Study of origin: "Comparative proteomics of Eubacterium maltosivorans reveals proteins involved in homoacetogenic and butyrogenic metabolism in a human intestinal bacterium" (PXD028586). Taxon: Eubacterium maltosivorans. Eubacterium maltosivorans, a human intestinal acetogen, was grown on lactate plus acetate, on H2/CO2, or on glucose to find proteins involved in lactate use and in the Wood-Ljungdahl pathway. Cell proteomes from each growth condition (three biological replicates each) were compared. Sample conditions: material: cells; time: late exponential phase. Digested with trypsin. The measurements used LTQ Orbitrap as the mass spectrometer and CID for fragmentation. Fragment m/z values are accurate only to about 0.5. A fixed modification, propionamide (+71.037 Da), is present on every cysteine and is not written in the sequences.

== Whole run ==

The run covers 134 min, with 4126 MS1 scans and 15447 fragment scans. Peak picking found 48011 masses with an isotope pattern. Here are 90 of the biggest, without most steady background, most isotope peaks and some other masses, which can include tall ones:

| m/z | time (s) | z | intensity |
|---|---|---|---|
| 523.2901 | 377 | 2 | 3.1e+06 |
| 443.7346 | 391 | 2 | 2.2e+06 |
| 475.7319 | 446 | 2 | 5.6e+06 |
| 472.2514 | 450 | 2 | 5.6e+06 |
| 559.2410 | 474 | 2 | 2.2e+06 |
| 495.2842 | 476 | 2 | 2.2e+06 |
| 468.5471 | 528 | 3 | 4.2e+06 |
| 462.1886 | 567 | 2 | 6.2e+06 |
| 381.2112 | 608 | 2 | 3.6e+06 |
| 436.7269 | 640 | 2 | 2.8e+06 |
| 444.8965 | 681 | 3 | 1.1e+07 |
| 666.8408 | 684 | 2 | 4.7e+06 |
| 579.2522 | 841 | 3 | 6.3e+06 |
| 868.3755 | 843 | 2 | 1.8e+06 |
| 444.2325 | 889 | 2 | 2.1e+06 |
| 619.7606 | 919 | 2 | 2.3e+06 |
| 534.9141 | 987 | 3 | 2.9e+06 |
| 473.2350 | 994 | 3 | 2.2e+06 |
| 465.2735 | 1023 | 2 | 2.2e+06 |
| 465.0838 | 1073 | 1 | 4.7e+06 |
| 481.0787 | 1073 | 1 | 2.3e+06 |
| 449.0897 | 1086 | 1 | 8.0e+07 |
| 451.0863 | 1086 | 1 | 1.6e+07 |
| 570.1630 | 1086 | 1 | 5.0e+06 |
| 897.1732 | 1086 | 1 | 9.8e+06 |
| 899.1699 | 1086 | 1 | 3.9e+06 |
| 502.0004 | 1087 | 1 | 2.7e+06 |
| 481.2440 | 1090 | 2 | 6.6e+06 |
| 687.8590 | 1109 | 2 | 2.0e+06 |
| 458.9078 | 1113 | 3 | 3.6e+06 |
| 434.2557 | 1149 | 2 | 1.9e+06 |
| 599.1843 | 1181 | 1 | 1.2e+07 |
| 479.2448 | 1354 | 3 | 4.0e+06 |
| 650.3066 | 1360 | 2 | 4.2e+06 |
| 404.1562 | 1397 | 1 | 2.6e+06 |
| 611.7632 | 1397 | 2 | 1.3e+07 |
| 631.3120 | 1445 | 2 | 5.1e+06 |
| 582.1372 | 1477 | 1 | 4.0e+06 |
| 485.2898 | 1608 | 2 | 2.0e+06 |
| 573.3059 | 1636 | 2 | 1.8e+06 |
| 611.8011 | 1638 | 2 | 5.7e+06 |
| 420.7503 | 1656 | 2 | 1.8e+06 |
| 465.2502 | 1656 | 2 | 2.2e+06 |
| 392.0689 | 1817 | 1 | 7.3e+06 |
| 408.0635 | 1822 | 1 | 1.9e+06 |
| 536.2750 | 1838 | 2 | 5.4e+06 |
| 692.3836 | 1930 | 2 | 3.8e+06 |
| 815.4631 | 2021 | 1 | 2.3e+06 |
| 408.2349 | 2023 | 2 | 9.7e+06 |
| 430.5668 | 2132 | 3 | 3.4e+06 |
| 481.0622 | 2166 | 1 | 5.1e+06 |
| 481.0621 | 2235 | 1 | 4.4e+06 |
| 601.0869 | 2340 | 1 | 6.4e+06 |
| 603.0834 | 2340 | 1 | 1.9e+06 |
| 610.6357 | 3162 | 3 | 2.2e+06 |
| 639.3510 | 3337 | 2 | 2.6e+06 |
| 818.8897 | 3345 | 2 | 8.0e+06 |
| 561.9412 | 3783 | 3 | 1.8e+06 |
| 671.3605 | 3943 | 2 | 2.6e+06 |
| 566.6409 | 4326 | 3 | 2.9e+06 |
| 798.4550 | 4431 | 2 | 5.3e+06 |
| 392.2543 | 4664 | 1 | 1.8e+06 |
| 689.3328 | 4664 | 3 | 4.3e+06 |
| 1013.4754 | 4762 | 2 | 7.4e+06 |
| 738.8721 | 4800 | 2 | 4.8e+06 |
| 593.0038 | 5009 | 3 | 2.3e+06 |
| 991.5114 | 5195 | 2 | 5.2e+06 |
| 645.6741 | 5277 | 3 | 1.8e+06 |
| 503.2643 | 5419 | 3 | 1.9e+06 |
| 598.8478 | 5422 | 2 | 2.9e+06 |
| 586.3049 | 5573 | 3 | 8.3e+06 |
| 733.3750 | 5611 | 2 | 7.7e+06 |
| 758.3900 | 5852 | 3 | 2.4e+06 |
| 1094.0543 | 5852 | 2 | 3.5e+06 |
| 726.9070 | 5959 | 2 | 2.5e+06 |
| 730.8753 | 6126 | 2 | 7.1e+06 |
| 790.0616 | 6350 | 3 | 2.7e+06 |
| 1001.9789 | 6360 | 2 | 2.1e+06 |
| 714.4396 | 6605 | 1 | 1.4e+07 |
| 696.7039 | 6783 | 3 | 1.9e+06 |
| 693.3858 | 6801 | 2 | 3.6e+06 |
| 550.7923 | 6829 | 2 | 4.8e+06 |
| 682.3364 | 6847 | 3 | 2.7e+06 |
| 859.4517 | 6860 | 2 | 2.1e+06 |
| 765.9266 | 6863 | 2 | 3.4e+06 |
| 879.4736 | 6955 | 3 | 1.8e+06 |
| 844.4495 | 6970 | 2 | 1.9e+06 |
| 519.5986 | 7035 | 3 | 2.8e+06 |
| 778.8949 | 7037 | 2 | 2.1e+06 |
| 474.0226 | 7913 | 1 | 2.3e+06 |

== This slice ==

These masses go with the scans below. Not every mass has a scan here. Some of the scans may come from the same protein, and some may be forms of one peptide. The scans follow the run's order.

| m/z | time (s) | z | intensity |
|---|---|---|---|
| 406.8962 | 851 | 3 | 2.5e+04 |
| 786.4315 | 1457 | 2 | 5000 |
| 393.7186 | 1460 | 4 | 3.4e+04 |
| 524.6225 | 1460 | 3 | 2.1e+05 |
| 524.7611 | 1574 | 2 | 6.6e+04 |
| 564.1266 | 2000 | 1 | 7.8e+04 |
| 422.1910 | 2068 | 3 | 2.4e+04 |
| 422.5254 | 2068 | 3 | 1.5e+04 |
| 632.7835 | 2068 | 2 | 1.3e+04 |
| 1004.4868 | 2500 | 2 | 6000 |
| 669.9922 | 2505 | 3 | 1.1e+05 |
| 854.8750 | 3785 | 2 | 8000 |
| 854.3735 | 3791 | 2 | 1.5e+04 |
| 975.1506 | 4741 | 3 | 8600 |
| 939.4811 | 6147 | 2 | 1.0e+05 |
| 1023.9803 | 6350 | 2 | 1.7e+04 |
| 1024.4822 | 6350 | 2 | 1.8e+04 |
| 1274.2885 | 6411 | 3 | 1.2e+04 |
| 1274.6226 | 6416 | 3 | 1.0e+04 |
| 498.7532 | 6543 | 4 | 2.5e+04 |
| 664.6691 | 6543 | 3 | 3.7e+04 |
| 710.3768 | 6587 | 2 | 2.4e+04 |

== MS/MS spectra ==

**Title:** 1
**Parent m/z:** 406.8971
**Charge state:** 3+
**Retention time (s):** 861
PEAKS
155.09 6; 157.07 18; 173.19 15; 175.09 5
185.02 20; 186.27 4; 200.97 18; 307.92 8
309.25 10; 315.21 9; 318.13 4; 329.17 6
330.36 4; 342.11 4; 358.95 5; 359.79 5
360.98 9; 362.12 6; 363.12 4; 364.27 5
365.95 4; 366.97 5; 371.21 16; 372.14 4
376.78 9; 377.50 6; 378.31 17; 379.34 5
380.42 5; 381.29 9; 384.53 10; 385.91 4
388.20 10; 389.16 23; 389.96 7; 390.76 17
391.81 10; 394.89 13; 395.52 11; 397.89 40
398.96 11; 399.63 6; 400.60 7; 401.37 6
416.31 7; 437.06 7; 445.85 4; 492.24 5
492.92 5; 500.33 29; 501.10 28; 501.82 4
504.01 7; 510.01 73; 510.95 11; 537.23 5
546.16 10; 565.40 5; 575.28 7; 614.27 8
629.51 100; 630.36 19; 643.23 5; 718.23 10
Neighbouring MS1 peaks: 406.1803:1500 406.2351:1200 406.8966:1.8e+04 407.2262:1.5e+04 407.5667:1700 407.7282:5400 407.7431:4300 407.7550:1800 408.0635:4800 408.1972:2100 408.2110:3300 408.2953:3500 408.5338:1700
Assignment: AEEKMEILKK
Reliability: 85%
Source protein: Phosphoglucomutase (CPZ25_010905, A0A4P9C8Q9)
Fragment annotation:
- 200.97: b2
- 371.21: y3-NH3
- 381.29: y6++
- 388.20: y3
- 416.31: b7++
- 510.01: y8++
- 718.23: b6

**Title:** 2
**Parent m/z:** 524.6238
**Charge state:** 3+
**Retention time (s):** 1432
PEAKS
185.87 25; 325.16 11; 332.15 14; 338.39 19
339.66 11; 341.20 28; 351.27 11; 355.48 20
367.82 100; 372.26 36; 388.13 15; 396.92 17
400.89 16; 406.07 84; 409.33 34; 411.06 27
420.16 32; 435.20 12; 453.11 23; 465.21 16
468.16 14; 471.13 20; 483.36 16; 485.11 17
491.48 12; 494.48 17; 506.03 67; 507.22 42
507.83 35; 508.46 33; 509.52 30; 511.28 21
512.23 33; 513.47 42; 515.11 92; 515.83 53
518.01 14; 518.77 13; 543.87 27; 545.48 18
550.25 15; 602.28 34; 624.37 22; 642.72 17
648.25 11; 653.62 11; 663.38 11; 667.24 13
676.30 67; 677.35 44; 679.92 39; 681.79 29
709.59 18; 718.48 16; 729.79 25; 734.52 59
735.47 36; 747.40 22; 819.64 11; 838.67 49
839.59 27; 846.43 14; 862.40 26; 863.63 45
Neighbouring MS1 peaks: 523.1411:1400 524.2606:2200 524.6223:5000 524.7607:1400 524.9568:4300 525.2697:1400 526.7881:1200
Assignment: LRKDPVEPEVAYR
Reliability: 99%
Source protein: Glutamate decarboxylase (CPZ25_017700, A0A4P9CDW7)
Fragment annotation:
- 338.39: y2
- 355.48: b6++
- 367.82: y6++
- 409.33: y3
- 411.06: b7-H2O++
- 420.16: b7++
- 508.46: y4
- 513.47: b4
- 709.59: b6
- 734.52: y6
- 735.47: y6 13C
- 838.67: b7
- 839.59: b7 13C
- 863.63: y7

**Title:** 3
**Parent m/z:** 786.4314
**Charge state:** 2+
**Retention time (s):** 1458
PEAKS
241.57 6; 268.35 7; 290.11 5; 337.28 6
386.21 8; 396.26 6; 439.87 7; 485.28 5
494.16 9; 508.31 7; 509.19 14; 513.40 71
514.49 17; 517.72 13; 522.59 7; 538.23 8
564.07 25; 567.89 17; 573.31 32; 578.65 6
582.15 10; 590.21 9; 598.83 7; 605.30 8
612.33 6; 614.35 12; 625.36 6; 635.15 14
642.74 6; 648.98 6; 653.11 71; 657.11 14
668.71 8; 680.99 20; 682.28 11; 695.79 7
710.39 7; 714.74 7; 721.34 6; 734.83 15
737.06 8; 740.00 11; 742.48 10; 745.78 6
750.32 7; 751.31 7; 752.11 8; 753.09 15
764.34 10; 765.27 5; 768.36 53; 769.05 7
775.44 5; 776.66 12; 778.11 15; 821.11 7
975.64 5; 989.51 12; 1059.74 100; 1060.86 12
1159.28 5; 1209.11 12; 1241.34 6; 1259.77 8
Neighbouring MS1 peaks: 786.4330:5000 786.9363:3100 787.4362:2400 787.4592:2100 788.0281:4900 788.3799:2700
Assignment: LRKDPVEPEVAYR
Reliability: 90%
Source protein: Glutamate decarboxylase (CPZ25_017700, A0A4P9CDW7)
Fragment annotation:
- 508.31: y4
- 513.40: b4
- 514.49: b4 13C
- 1059.74: y9
- 1060.86: y9 13C

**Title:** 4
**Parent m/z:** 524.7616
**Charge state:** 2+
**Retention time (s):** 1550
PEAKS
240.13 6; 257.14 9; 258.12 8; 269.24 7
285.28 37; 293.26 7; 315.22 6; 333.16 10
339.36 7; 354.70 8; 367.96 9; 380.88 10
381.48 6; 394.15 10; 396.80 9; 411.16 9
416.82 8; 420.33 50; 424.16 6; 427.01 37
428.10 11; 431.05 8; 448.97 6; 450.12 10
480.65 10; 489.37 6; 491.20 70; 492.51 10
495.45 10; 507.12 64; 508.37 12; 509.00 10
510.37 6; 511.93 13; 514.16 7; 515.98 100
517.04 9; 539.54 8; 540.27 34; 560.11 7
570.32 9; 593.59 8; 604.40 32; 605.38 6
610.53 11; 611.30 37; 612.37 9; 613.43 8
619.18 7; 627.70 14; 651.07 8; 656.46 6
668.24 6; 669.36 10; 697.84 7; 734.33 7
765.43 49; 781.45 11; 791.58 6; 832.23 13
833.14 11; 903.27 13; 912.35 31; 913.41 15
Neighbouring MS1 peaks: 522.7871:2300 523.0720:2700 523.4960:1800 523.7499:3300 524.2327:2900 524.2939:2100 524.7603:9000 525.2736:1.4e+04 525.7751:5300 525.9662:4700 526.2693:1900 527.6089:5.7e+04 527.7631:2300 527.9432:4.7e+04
Assignment: ESLDLASGEK
Reliability: 99%
Source protein: Phosphoglucomutase (CPZ25_010905, A0A4P9C8Q9)
Fragment annotation:
- 315.22: y3-H2O
- 333.16: y3
- 416.82: y8++
- 420.33: y4
- 491.20: y5
- 515.98: parent-H2O++
- 540.27: b5-H2O
- 604.40: y6
- 605.38: y6 13C
- 611.30: b6-H2O
- 612.37: b6-H2O 13C
- 832.23: y8

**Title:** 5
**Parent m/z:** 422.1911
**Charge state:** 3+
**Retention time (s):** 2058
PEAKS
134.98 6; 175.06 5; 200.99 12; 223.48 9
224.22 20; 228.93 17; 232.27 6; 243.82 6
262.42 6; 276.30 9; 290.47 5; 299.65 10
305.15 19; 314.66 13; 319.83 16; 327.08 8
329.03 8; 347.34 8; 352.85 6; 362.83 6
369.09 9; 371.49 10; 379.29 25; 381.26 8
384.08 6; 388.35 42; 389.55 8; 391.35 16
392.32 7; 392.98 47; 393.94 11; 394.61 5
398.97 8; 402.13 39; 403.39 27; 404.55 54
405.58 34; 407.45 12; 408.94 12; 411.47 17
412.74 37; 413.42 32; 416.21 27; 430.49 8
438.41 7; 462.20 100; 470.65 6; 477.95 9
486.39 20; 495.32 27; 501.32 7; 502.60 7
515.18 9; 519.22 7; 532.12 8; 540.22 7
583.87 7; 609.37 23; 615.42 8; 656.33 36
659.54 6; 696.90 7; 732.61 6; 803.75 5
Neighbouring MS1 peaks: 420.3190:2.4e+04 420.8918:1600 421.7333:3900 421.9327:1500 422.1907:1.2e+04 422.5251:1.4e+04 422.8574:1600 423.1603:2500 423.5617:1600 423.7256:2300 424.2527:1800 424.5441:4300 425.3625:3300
Assignment: ANHFDAFADEK
Reliability: 99%
Source protein: Phosphoglucomutase (CPZ25_010905, A0A4P9C8Q9)
Fragment annotation:
- 276.30: y2
- 305.15: y5++ or b3-H2O
- 319.83: b6-H2O++
- 329.03: b6++
- 391.35: y3
- 402.13: b7++
- 462.20: y4
- 486.39: b9-H2O++
- 495.32: b9++
- 540.22: y9++
- 609.37: y5
- 656.33: b6

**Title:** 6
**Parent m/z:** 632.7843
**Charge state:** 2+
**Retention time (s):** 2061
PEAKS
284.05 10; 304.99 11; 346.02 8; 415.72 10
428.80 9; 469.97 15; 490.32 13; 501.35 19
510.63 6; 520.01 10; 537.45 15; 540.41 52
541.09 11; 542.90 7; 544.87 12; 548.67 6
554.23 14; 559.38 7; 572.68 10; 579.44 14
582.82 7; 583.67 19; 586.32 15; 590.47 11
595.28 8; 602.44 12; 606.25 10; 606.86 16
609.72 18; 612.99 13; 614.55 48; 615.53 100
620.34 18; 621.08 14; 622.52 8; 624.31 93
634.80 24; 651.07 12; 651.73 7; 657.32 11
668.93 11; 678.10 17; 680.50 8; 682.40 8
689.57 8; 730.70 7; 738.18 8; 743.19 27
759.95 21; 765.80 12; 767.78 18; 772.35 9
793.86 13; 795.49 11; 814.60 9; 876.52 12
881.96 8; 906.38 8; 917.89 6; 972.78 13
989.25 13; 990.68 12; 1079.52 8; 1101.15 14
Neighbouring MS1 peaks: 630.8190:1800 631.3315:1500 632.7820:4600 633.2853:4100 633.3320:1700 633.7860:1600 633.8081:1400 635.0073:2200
Assignment: ANHFDAFADEK
Reliability: 95%
Source protein: Phosphoglucomutase (CPZ25_010905, A0A4P9C8Q9)
Fragment annotation:
- 304.99: b3-H2O or y5++
- 469.97: b4
- 540.41: y9++
- 989.25: b9
- 1079.52: y9

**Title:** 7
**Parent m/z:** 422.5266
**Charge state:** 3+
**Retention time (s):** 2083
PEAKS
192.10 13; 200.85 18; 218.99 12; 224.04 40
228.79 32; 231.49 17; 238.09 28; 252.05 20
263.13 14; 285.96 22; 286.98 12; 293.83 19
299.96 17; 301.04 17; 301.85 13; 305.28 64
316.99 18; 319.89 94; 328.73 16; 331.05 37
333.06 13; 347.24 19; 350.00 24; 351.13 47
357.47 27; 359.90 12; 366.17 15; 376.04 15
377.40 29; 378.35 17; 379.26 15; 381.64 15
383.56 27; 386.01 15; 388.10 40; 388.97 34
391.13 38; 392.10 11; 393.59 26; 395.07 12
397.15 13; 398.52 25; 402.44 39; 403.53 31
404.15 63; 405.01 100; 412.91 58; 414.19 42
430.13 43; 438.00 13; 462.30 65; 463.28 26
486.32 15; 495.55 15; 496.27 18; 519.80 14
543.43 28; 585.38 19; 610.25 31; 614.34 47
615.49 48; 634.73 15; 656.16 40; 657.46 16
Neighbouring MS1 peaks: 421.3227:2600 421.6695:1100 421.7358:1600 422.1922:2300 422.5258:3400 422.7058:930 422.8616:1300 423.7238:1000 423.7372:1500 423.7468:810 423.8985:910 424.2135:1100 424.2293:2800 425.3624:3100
Assignment: ANHFDAFADEK at M+1
Reliability: 90%
Source protein: Phosphoglucomutase (CPZ25_010905, A0A4P9C8Q9)
Fragment annotation:
- 305.28: y5++
- 328.73: b6++
- 391.13: y3
- 392.10: y3 13C
- 402.44: b7++
- 438.00: b8++
- 462.30: y4
- 463.28: y4 13C
- 656.16: b6

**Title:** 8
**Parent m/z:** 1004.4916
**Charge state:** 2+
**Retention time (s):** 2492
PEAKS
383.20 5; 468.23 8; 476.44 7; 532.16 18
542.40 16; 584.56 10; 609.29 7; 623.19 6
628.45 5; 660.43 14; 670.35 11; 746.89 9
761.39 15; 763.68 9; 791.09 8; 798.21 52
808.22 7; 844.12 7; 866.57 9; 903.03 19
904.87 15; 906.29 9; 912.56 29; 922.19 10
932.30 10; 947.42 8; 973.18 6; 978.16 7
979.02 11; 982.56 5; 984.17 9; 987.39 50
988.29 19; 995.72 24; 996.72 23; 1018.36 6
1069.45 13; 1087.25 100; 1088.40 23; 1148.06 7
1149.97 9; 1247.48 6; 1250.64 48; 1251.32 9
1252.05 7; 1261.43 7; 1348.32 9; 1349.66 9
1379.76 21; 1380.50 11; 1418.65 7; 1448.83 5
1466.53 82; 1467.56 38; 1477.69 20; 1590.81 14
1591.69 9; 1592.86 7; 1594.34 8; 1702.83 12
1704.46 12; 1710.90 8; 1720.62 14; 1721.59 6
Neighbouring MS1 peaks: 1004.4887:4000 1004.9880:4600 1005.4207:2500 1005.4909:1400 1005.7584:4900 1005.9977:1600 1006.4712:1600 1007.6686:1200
Assignment: NAIDKSEYPQTTELENR
Reliability: 99%
Source protein: Glutamate decarboxylase (CPZ25_017700, A0A4P9CDW7)
Fragment annotation:
- 542.40: b5
- 660.43: y5
- 761.39: y6
- 798.21: y13++
- 947.42: y16++
- 995.72: parent-H2O++
- 1018.36: b9
- 1087.25: y9
- 1088.40: y9 13C
- 1247.48: b11
- 1250.64: y10
- 1379.76: y11
- 1448.83: y12-H2O
- 1466.53: y12
- 1467.56: y12 13C
- 1477.69: b13
- 1590.81: b14
- 1591.69: b14 13C
- 1702.83: b15-NH3

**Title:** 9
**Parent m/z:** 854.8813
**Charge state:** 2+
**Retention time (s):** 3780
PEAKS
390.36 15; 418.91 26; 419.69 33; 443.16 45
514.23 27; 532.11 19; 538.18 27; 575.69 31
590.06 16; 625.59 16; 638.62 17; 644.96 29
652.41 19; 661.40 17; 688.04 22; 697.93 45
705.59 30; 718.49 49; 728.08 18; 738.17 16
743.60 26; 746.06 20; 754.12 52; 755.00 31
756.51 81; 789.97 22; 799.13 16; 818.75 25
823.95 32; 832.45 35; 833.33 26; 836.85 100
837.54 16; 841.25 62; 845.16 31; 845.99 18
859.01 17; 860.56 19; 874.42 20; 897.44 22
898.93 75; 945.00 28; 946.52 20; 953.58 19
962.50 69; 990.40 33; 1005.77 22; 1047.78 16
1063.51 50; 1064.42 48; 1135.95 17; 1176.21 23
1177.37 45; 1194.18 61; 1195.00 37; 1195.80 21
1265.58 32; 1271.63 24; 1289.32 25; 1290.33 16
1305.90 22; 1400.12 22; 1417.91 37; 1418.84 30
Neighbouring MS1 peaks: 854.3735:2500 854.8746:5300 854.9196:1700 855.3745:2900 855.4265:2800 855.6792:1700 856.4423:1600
Assignment: AELEAMTDEGEIEDR at M+1
Reliability: 99%
Source protein: Phosphoglucomutase (CPZ25_010905, A0A4P9C8Q9)
Fragment annotation:
- 443.16: b4
- 514.23: b5
- 532.11: y4 or y9++
- 661.40: y5
- 697.93: y12++
- 718.49: y6
- 845.16: parent-H2O++
- 962.50: y8
- 990.40: b9
- 1063.51: y9
- 1265.58: y11
- 1271.63: b12-H2O

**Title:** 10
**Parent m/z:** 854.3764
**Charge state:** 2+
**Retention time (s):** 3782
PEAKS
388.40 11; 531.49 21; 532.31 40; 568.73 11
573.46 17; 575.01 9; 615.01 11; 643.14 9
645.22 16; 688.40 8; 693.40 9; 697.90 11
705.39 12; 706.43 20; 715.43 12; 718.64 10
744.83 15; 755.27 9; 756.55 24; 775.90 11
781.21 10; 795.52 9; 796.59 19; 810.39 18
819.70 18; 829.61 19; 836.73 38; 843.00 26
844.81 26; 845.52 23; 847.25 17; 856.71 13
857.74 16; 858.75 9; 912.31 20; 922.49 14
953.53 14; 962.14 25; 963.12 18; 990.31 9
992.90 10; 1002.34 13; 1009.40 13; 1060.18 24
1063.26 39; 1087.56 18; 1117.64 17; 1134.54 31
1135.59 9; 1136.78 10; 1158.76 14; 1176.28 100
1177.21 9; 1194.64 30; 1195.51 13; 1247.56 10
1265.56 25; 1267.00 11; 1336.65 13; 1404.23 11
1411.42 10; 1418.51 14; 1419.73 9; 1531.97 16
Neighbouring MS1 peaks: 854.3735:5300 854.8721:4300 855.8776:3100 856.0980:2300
Assignment: AELEAMTDEGEIEDR
Reliability: 99%
Source protein: Phosphoglucomutase (CPZ25_010905, A0A4P9C8Q9)
Fragment annotation:
- 532.31: y4 or y9++
- 643.14: y5-H2O
- 645.22: b6
- 697.90: y12++
- 845.52: parent-H2O++
- 847.25: y7
- 962.14: y8
- 963.12: y8 13C
- 990.31: b9
- 1063.26: y9
- 1176.28: b11
- 1177.21: b11 13C
- 1194.64: y10
- 1195.51: y10 13C
- 1265.56: y11
- 1418.51: b13

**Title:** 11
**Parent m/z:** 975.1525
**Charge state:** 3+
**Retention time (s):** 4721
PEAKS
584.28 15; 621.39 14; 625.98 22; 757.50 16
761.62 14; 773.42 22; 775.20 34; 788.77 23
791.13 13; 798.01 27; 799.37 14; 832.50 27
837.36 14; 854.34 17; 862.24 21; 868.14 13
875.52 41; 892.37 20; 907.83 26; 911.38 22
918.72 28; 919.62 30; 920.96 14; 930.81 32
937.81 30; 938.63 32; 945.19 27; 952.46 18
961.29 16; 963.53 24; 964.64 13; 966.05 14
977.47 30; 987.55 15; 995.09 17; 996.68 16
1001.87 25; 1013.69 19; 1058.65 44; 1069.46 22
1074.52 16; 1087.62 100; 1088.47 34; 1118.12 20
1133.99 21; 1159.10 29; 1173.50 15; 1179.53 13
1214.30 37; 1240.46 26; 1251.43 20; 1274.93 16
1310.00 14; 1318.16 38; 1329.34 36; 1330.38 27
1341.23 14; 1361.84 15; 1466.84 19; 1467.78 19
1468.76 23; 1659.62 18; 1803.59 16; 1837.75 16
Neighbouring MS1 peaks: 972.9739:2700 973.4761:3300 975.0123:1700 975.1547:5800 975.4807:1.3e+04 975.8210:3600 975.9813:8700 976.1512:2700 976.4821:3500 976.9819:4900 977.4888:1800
Assignment: IMAETLEKNAIDKSEYPQTTELENR
Reliability: 90%
Source protein: Glutamate decarboxylase (CPZ25_017700, A0A4P9CDW7)
Fragment annotation:
- 625.98: y10++ or y16-H2O+++
- 798.01: y13++
- 837.36: b15++
- 862.24: y7
- 918.72: b16++
- 937.81: y24+++
- 1069.46: y9-H2O
- 1087.62: y9
- 1088.47: y9 13C
- 1214.30: b11
- 1240.46: y21++
- 1318.16: b23++
- 1329.34: b12
- 1330.38: b12 13C

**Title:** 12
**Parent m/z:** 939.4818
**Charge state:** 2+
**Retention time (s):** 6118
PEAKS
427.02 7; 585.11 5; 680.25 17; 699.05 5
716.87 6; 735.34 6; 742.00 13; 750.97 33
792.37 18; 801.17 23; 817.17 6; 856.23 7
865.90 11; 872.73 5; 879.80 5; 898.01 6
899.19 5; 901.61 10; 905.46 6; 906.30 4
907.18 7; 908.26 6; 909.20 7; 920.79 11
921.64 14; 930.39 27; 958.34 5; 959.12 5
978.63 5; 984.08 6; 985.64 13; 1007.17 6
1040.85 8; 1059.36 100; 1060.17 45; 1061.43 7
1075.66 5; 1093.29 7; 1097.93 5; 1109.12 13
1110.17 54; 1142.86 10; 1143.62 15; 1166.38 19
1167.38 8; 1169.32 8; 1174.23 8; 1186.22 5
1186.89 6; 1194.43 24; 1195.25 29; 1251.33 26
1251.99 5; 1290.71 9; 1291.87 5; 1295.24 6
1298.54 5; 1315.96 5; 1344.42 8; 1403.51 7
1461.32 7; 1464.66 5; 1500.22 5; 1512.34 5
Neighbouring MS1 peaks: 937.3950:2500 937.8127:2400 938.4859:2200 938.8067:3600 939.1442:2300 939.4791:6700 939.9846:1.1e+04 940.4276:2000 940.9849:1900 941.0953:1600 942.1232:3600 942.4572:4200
Assignment: YLTPIFGTEASDEPLPK
Reliability: 99%
Source protein: Glutamate decarboxylase (CPZ25_017700, A0A4P9CDW7)
Fragment annotation:
- 735.34: b6
- 742.00: y14-H2O++
- 750.97: y14++
- 792.37: b7
- 930.39: parent-H2O++
- 985.64: y9
- 1075.66: b10-H2O
- 1143.62: y11
- 1290.71: y12
- 1291.87: y12 13C

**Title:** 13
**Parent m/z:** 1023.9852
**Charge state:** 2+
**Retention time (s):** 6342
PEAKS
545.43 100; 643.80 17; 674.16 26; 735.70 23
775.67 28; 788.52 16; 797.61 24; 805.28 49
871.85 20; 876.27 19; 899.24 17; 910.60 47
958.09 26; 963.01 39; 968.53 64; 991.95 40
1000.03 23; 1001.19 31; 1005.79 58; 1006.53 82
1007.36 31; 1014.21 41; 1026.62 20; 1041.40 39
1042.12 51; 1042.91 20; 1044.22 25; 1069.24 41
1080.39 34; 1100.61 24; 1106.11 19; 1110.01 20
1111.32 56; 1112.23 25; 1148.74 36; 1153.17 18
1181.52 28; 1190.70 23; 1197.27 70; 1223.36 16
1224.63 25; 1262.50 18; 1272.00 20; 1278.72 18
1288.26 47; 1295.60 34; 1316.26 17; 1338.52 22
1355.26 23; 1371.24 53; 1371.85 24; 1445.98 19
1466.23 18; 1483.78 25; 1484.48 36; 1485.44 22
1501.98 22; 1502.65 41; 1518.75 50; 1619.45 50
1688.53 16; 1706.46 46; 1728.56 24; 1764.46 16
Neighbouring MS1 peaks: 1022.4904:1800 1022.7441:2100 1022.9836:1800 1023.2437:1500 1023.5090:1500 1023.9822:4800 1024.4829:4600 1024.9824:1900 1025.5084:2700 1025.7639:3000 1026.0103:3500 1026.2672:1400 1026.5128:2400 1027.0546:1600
Assignment: LNLSTFCQTYMEPEATK
Reliability: 99%
Source protein: Glutamate decarboxylase (CPZ25_017700, A0A4P9CDW7)
Fragment annotation:
- 545.43: y5
- 674.16: y6
- 805.28: y7
- 910.60: y15++
- 968.53: y8
- 1069.24: y9
- 1197.27: y10
- 1371.24: y11
- 1484.48: b12-H2O
- 1502.65: b12
- 1518.75: y12
- 1619.45: y13
- 1688.53: y14-H2O
- 1706.46: y14
- 1728.56: b14

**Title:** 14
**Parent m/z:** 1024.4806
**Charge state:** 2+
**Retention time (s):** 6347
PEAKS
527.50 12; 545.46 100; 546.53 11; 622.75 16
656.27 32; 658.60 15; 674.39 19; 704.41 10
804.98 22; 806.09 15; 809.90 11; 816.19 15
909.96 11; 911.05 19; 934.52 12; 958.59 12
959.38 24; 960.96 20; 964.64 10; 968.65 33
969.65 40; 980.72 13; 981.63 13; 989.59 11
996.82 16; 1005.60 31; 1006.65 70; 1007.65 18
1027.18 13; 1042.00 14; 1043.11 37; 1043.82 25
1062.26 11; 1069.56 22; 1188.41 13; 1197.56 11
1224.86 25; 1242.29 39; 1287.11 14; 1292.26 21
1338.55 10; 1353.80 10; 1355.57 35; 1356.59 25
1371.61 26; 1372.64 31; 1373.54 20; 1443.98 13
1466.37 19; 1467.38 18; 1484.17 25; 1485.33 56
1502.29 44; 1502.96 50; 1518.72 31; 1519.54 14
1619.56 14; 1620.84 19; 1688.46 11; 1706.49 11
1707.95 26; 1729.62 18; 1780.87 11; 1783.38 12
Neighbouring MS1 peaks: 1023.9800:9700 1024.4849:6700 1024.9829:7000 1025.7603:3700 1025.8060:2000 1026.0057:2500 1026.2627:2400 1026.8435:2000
Assignment: LNLSTFCQTYMEPEATK at M+1
Reliability: 99%
Source protein: Glutamate decarboxylase (CPZ25_017700, A0A4P9CDW7)
Fragment annotation:
- 545.46: y5
- 546.53: y5 13C
- 674.39: y6
- 968.65: y8
- 1069.56: y9
- 1197.56: y10
- 1355.57: b11-H2O
- 1371.61: y11
- 1518.72: y12
- 1519.54: y12 13C
- 1619.56: y13

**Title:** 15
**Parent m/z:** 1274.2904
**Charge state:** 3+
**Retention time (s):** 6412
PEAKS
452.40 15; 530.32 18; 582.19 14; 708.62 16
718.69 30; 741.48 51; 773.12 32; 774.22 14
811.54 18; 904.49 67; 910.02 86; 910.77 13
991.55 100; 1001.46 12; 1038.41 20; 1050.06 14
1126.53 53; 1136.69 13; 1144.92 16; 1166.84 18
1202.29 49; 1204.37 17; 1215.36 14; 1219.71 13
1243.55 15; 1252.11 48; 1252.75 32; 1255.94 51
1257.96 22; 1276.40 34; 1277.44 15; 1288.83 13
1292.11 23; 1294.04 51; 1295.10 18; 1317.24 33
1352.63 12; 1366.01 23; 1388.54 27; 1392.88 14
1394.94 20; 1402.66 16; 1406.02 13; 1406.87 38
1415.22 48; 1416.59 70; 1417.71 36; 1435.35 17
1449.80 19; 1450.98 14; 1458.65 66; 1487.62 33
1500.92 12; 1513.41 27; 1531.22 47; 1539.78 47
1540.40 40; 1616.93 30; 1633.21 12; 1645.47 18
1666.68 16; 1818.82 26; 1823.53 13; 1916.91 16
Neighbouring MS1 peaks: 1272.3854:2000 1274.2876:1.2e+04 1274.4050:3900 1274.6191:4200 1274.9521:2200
Assignment: VLDDLGYKNVTVVAEQEQPDGNFPTVSYPNPEER at M+1
Reliability: 99%
Source protein: Phosphoglucomutase (CPZ25_010905, A0A4P9C8Q9)
Fragment annotation:
- 530.32: y4
- 718.69: y12++
- 741.48: y6
- 904.49: y7 or b8
- 910.02: y16++
- 991.55: y8
- 1001.46: b18++ or b9-NH3
- 1038.41: y18++
- 1050.06: b19++
- 1202.29: y21++
- 1252.11: y22++
- 1288.83: y11
- 1366.01: b25++
- 1392.88: y25-H2O++
- 1415.22: b26++
- 1416.59: b13
- 1417.71: b13 13C
- 1449.80: b27-H2O++ or y26-H2O++
- 1458.65: y26++ or b27++
- 1487.62: b14
- 1540.40: b28++
- 1616.93: b15
- 1633.21: y29++
- 1818.82: y16
- 1823.53: b33++

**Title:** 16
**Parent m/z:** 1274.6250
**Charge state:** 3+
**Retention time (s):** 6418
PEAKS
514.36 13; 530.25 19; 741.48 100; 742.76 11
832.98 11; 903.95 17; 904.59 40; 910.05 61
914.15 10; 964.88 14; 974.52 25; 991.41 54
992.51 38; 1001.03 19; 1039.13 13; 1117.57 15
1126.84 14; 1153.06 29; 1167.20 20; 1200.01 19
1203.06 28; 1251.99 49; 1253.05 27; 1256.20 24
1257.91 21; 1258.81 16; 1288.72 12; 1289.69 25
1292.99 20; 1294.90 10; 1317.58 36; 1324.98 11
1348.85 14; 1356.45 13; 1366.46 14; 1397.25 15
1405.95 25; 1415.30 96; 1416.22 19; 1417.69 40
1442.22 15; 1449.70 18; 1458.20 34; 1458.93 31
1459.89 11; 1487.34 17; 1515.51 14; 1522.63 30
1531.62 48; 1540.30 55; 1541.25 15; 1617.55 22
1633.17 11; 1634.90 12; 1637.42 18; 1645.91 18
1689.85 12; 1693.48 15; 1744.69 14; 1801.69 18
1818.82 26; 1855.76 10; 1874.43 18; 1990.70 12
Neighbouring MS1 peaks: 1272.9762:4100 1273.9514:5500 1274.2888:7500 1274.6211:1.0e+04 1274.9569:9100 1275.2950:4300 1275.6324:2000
Assignment: VLDDLGYKNVTVVAEQEQPDGNFPTVSYPNPEER at M+2
Reliability: 85%
Source protein: Phosphoglucomutase (CPZ25_010905, A0A4P9C8Q9)
Fragment annotation:
- 530.25: y4
- 741.48: y6
- 904.59: y7 or b8
- 910.05: y16++
- 991.41: y8
- 992.51: y8 13C
- 1117.57: b10
- 1126.84: y30+++
- 1167.20: y20++
- 1251.99: y22++
- 1257.91: b23-H2O++
- 1288.72: y11
- 1289.69: a12
- 1317.58: b12
- 1415.30: b26++
- 1417.69: y12-H2O
- 1449.70: y26-H2O++ or b27-H2O++
- 1458.93: y26++ or b27++
- 1522.63: y27++
- 1540.30: b28++
- 1633.17: y29++
- 1645.91: b30++
- 1818.82: y16

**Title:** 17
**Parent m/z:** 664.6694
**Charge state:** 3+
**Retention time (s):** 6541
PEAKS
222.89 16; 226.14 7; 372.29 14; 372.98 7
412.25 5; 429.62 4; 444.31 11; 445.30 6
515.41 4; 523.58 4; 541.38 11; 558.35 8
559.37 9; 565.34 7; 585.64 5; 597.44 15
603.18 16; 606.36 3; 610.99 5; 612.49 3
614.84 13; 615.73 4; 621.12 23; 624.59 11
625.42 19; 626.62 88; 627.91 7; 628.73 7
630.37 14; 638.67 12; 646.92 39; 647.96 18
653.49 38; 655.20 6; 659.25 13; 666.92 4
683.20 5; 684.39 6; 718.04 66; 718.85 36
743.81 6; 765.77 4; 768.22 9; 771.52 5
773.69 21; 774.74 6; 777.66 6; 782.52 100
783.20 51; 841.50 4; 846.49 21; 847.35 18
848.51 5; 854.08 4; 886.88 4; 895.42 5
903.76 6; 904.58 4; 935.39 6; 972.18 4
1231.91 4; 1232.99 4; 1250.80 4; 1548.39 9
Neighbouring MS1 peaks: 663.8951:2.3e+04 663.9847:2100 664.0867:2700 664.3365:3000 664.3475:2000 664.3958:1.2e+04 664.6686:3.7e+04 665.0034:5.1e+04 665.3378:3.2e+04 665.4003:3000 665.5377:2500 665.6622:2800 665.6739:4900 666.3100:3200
Assignment: DANKEWNLYDLADRIR
Reliability: 99%
Source protein: Glutamate decarboxylase (CPZ25_017700, A0A4P9CDW7)
Fragment annotation:
- 222.89: y3++
- 372.29: y6++
- 412.25: b4-NH3
- 444.31: y3
- 541.38: y4-H2O or b5-NH3
- 558.35: b5
- 559.37: y4
- 612.49: y5-H2O
- 626.62: y15+++
- 630.37: y5
- 718.04: y11++
- 773.69: y12-H2O++
- 782.52: y12++
- 846.49: y13++
- 903.76: y14++

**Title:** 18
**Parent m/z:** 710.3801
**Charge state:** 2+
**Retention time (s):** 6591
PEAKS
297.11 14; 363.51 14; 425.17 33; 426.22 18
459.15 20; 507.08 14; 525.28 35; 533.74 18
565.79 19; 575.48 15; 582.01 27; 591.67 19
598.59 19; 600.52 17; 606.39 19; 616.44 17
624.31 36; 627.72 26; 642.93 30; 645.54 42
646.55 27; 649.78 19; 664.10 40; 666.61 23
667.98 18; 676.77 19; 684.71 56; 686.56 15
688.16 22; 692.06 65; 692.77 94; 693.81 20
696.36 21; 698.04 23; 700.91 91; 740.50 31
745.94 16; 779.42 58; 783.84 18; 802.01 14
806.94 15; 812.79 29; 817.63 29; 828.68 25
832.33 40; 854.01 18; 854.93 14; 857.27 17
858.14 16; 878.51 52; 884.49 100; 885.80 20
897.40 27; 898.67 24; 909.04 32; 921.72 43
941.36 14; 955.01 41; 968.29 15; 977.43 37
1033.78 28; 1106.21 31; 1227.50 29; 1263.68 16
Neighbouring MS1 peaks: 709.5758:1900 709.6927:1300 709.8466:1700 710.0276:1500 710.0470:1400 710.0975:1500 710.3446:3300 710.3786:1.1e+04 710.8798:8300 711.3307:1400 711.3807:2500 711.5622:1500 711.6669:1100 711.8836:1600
Assignment: ANGAEVVDVLTGFK
Reliability: 98%
Source protein: Phosphoglucomutase (CPZ25_010905, A0A4P9C8Q9)
Fragment annotation:
- 297.11: b4-NH3
- 425.17: b5-H2O
- 664.10: y6
- 700.91: parent-H2O++
- 779.42: y7
- 878.51: y8
- 968.29: b10
- 977.43: y9
- 1106.21: y10

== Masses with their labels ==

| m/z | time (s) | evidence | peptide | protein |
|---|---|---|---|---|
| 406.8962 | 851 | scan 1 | AEEKMEILKK | Phosphoglucomutase (A0A4P9C8Q9) |
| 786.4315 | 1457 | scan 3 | LRKDPVEPEVAYR | Glutamate decarboxylase (A0A4P9CDW7) |
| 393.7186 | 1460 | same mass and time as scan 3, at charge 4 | LRKDPVEPEVAYR | Glutamate decarboxylase (A0A4P9CDW7) |
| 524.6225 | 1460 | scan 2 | LRKDPVEPEVAYR | Glutamate decarboxylase (A0A4P9CDW7) |
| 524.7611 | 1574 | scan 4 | ESLDLASGEK | Phosphoglucomutase (A0A4P9C8Q9) |
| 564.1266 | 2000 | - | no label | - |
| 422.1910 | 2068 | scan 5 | ANHFDAFADEK | Phosphoglucomutase (A0A4P9C8Q9) |
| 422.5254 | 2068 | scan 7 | ANHFDAFADEK at M+1 | Phosphoglucomutase (A0A4P9C8Q9) |
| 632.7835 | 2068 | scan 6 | ANHFDAFADEK | Phosphoglucomutase (A0A4P9C8Q9) |
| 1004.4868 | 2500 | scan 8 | NAIDKSEYPQTTELENR | Glutamate decarboxylase (A0A4P9CDW7) |
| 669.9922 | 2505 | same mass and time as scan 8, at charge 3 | NAIDKSEYPQTTELENR | Glutamate decarboxylase (A0A4P9CDW7) |
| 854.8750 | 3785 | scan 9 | AELEAMTDEGEIEDR at M+1 | Phosphoglucomutase (A0A4P9C8Q9) |
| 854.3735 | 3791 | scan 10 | AELEAMTDEGEIEDR | Phosphoglucomutase (A0A4P9C8Q9) |
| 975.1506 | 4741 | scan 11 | IMAETLEKNAIDKSEYPQTTELENR | Glutamate decarboxylase (A0A4P9CDW7) |
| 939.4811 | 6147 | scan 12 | YLTPIFGTEASDEPLPK | Glutamate decarboxylase (A0A4P9CDW7) |
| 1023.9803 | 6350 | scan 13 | LNLSTFCQTYMEPEATK | Glutamate decarboxylase (A0A4P9CDW7) |
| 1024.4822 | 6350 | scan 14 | LNLSTFCQTYMEPEATK at M+1 | Glutamate decarboxylase (A0A4P9CDW7) |
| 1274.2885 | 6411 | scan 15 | VLDDLGYKNVTVVAEQEQPDGNFPTVSYPNPEER at M+1 | Phosphoglucomutase (A0A4P9C8Q9) |
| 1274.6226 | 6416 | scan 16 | VLDDLGYKNVTVVAEQEQPDGNFPTVSYPNPEER at M+2 | Phosphoglucomutase (A0A4P9C8Q9) |
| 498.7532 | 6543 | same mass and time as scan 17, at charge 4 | DANKEWNLYDLADRIR | Glutamate decarboxylase (A0A4P9CDW7) |
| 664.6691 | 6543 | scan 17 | DANKEWNLYDLADRIR | Glutamate decarboxylase (A0A4P9CDW7) |
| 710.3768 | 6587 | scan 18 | ANGAEVVDVLTGFK | Phosphoglucomutase (A0A4P9C8Q9) |

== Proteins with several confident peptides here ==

- Scans 1, 4, 5, 6, 7, 9, 10, 15, 16 and 18: 6 peptides of Phosphoglucomutase (CPZ25_010905, A0A4P9C8Q9). These scans cover residues 22-36, 244-277, 361-374, 474-484, 495-504 and 550-559 of its 567 residues.
- Scans 2, 3, 8, 11, 12, 13, 14 and 17: 6 peptides of Glutamate decarboxylase (CPZ25_017700, A0A4P9CDW7). These scans cover residues 15-31, 34-46, 60-101 and 386-401 of its 472 residues.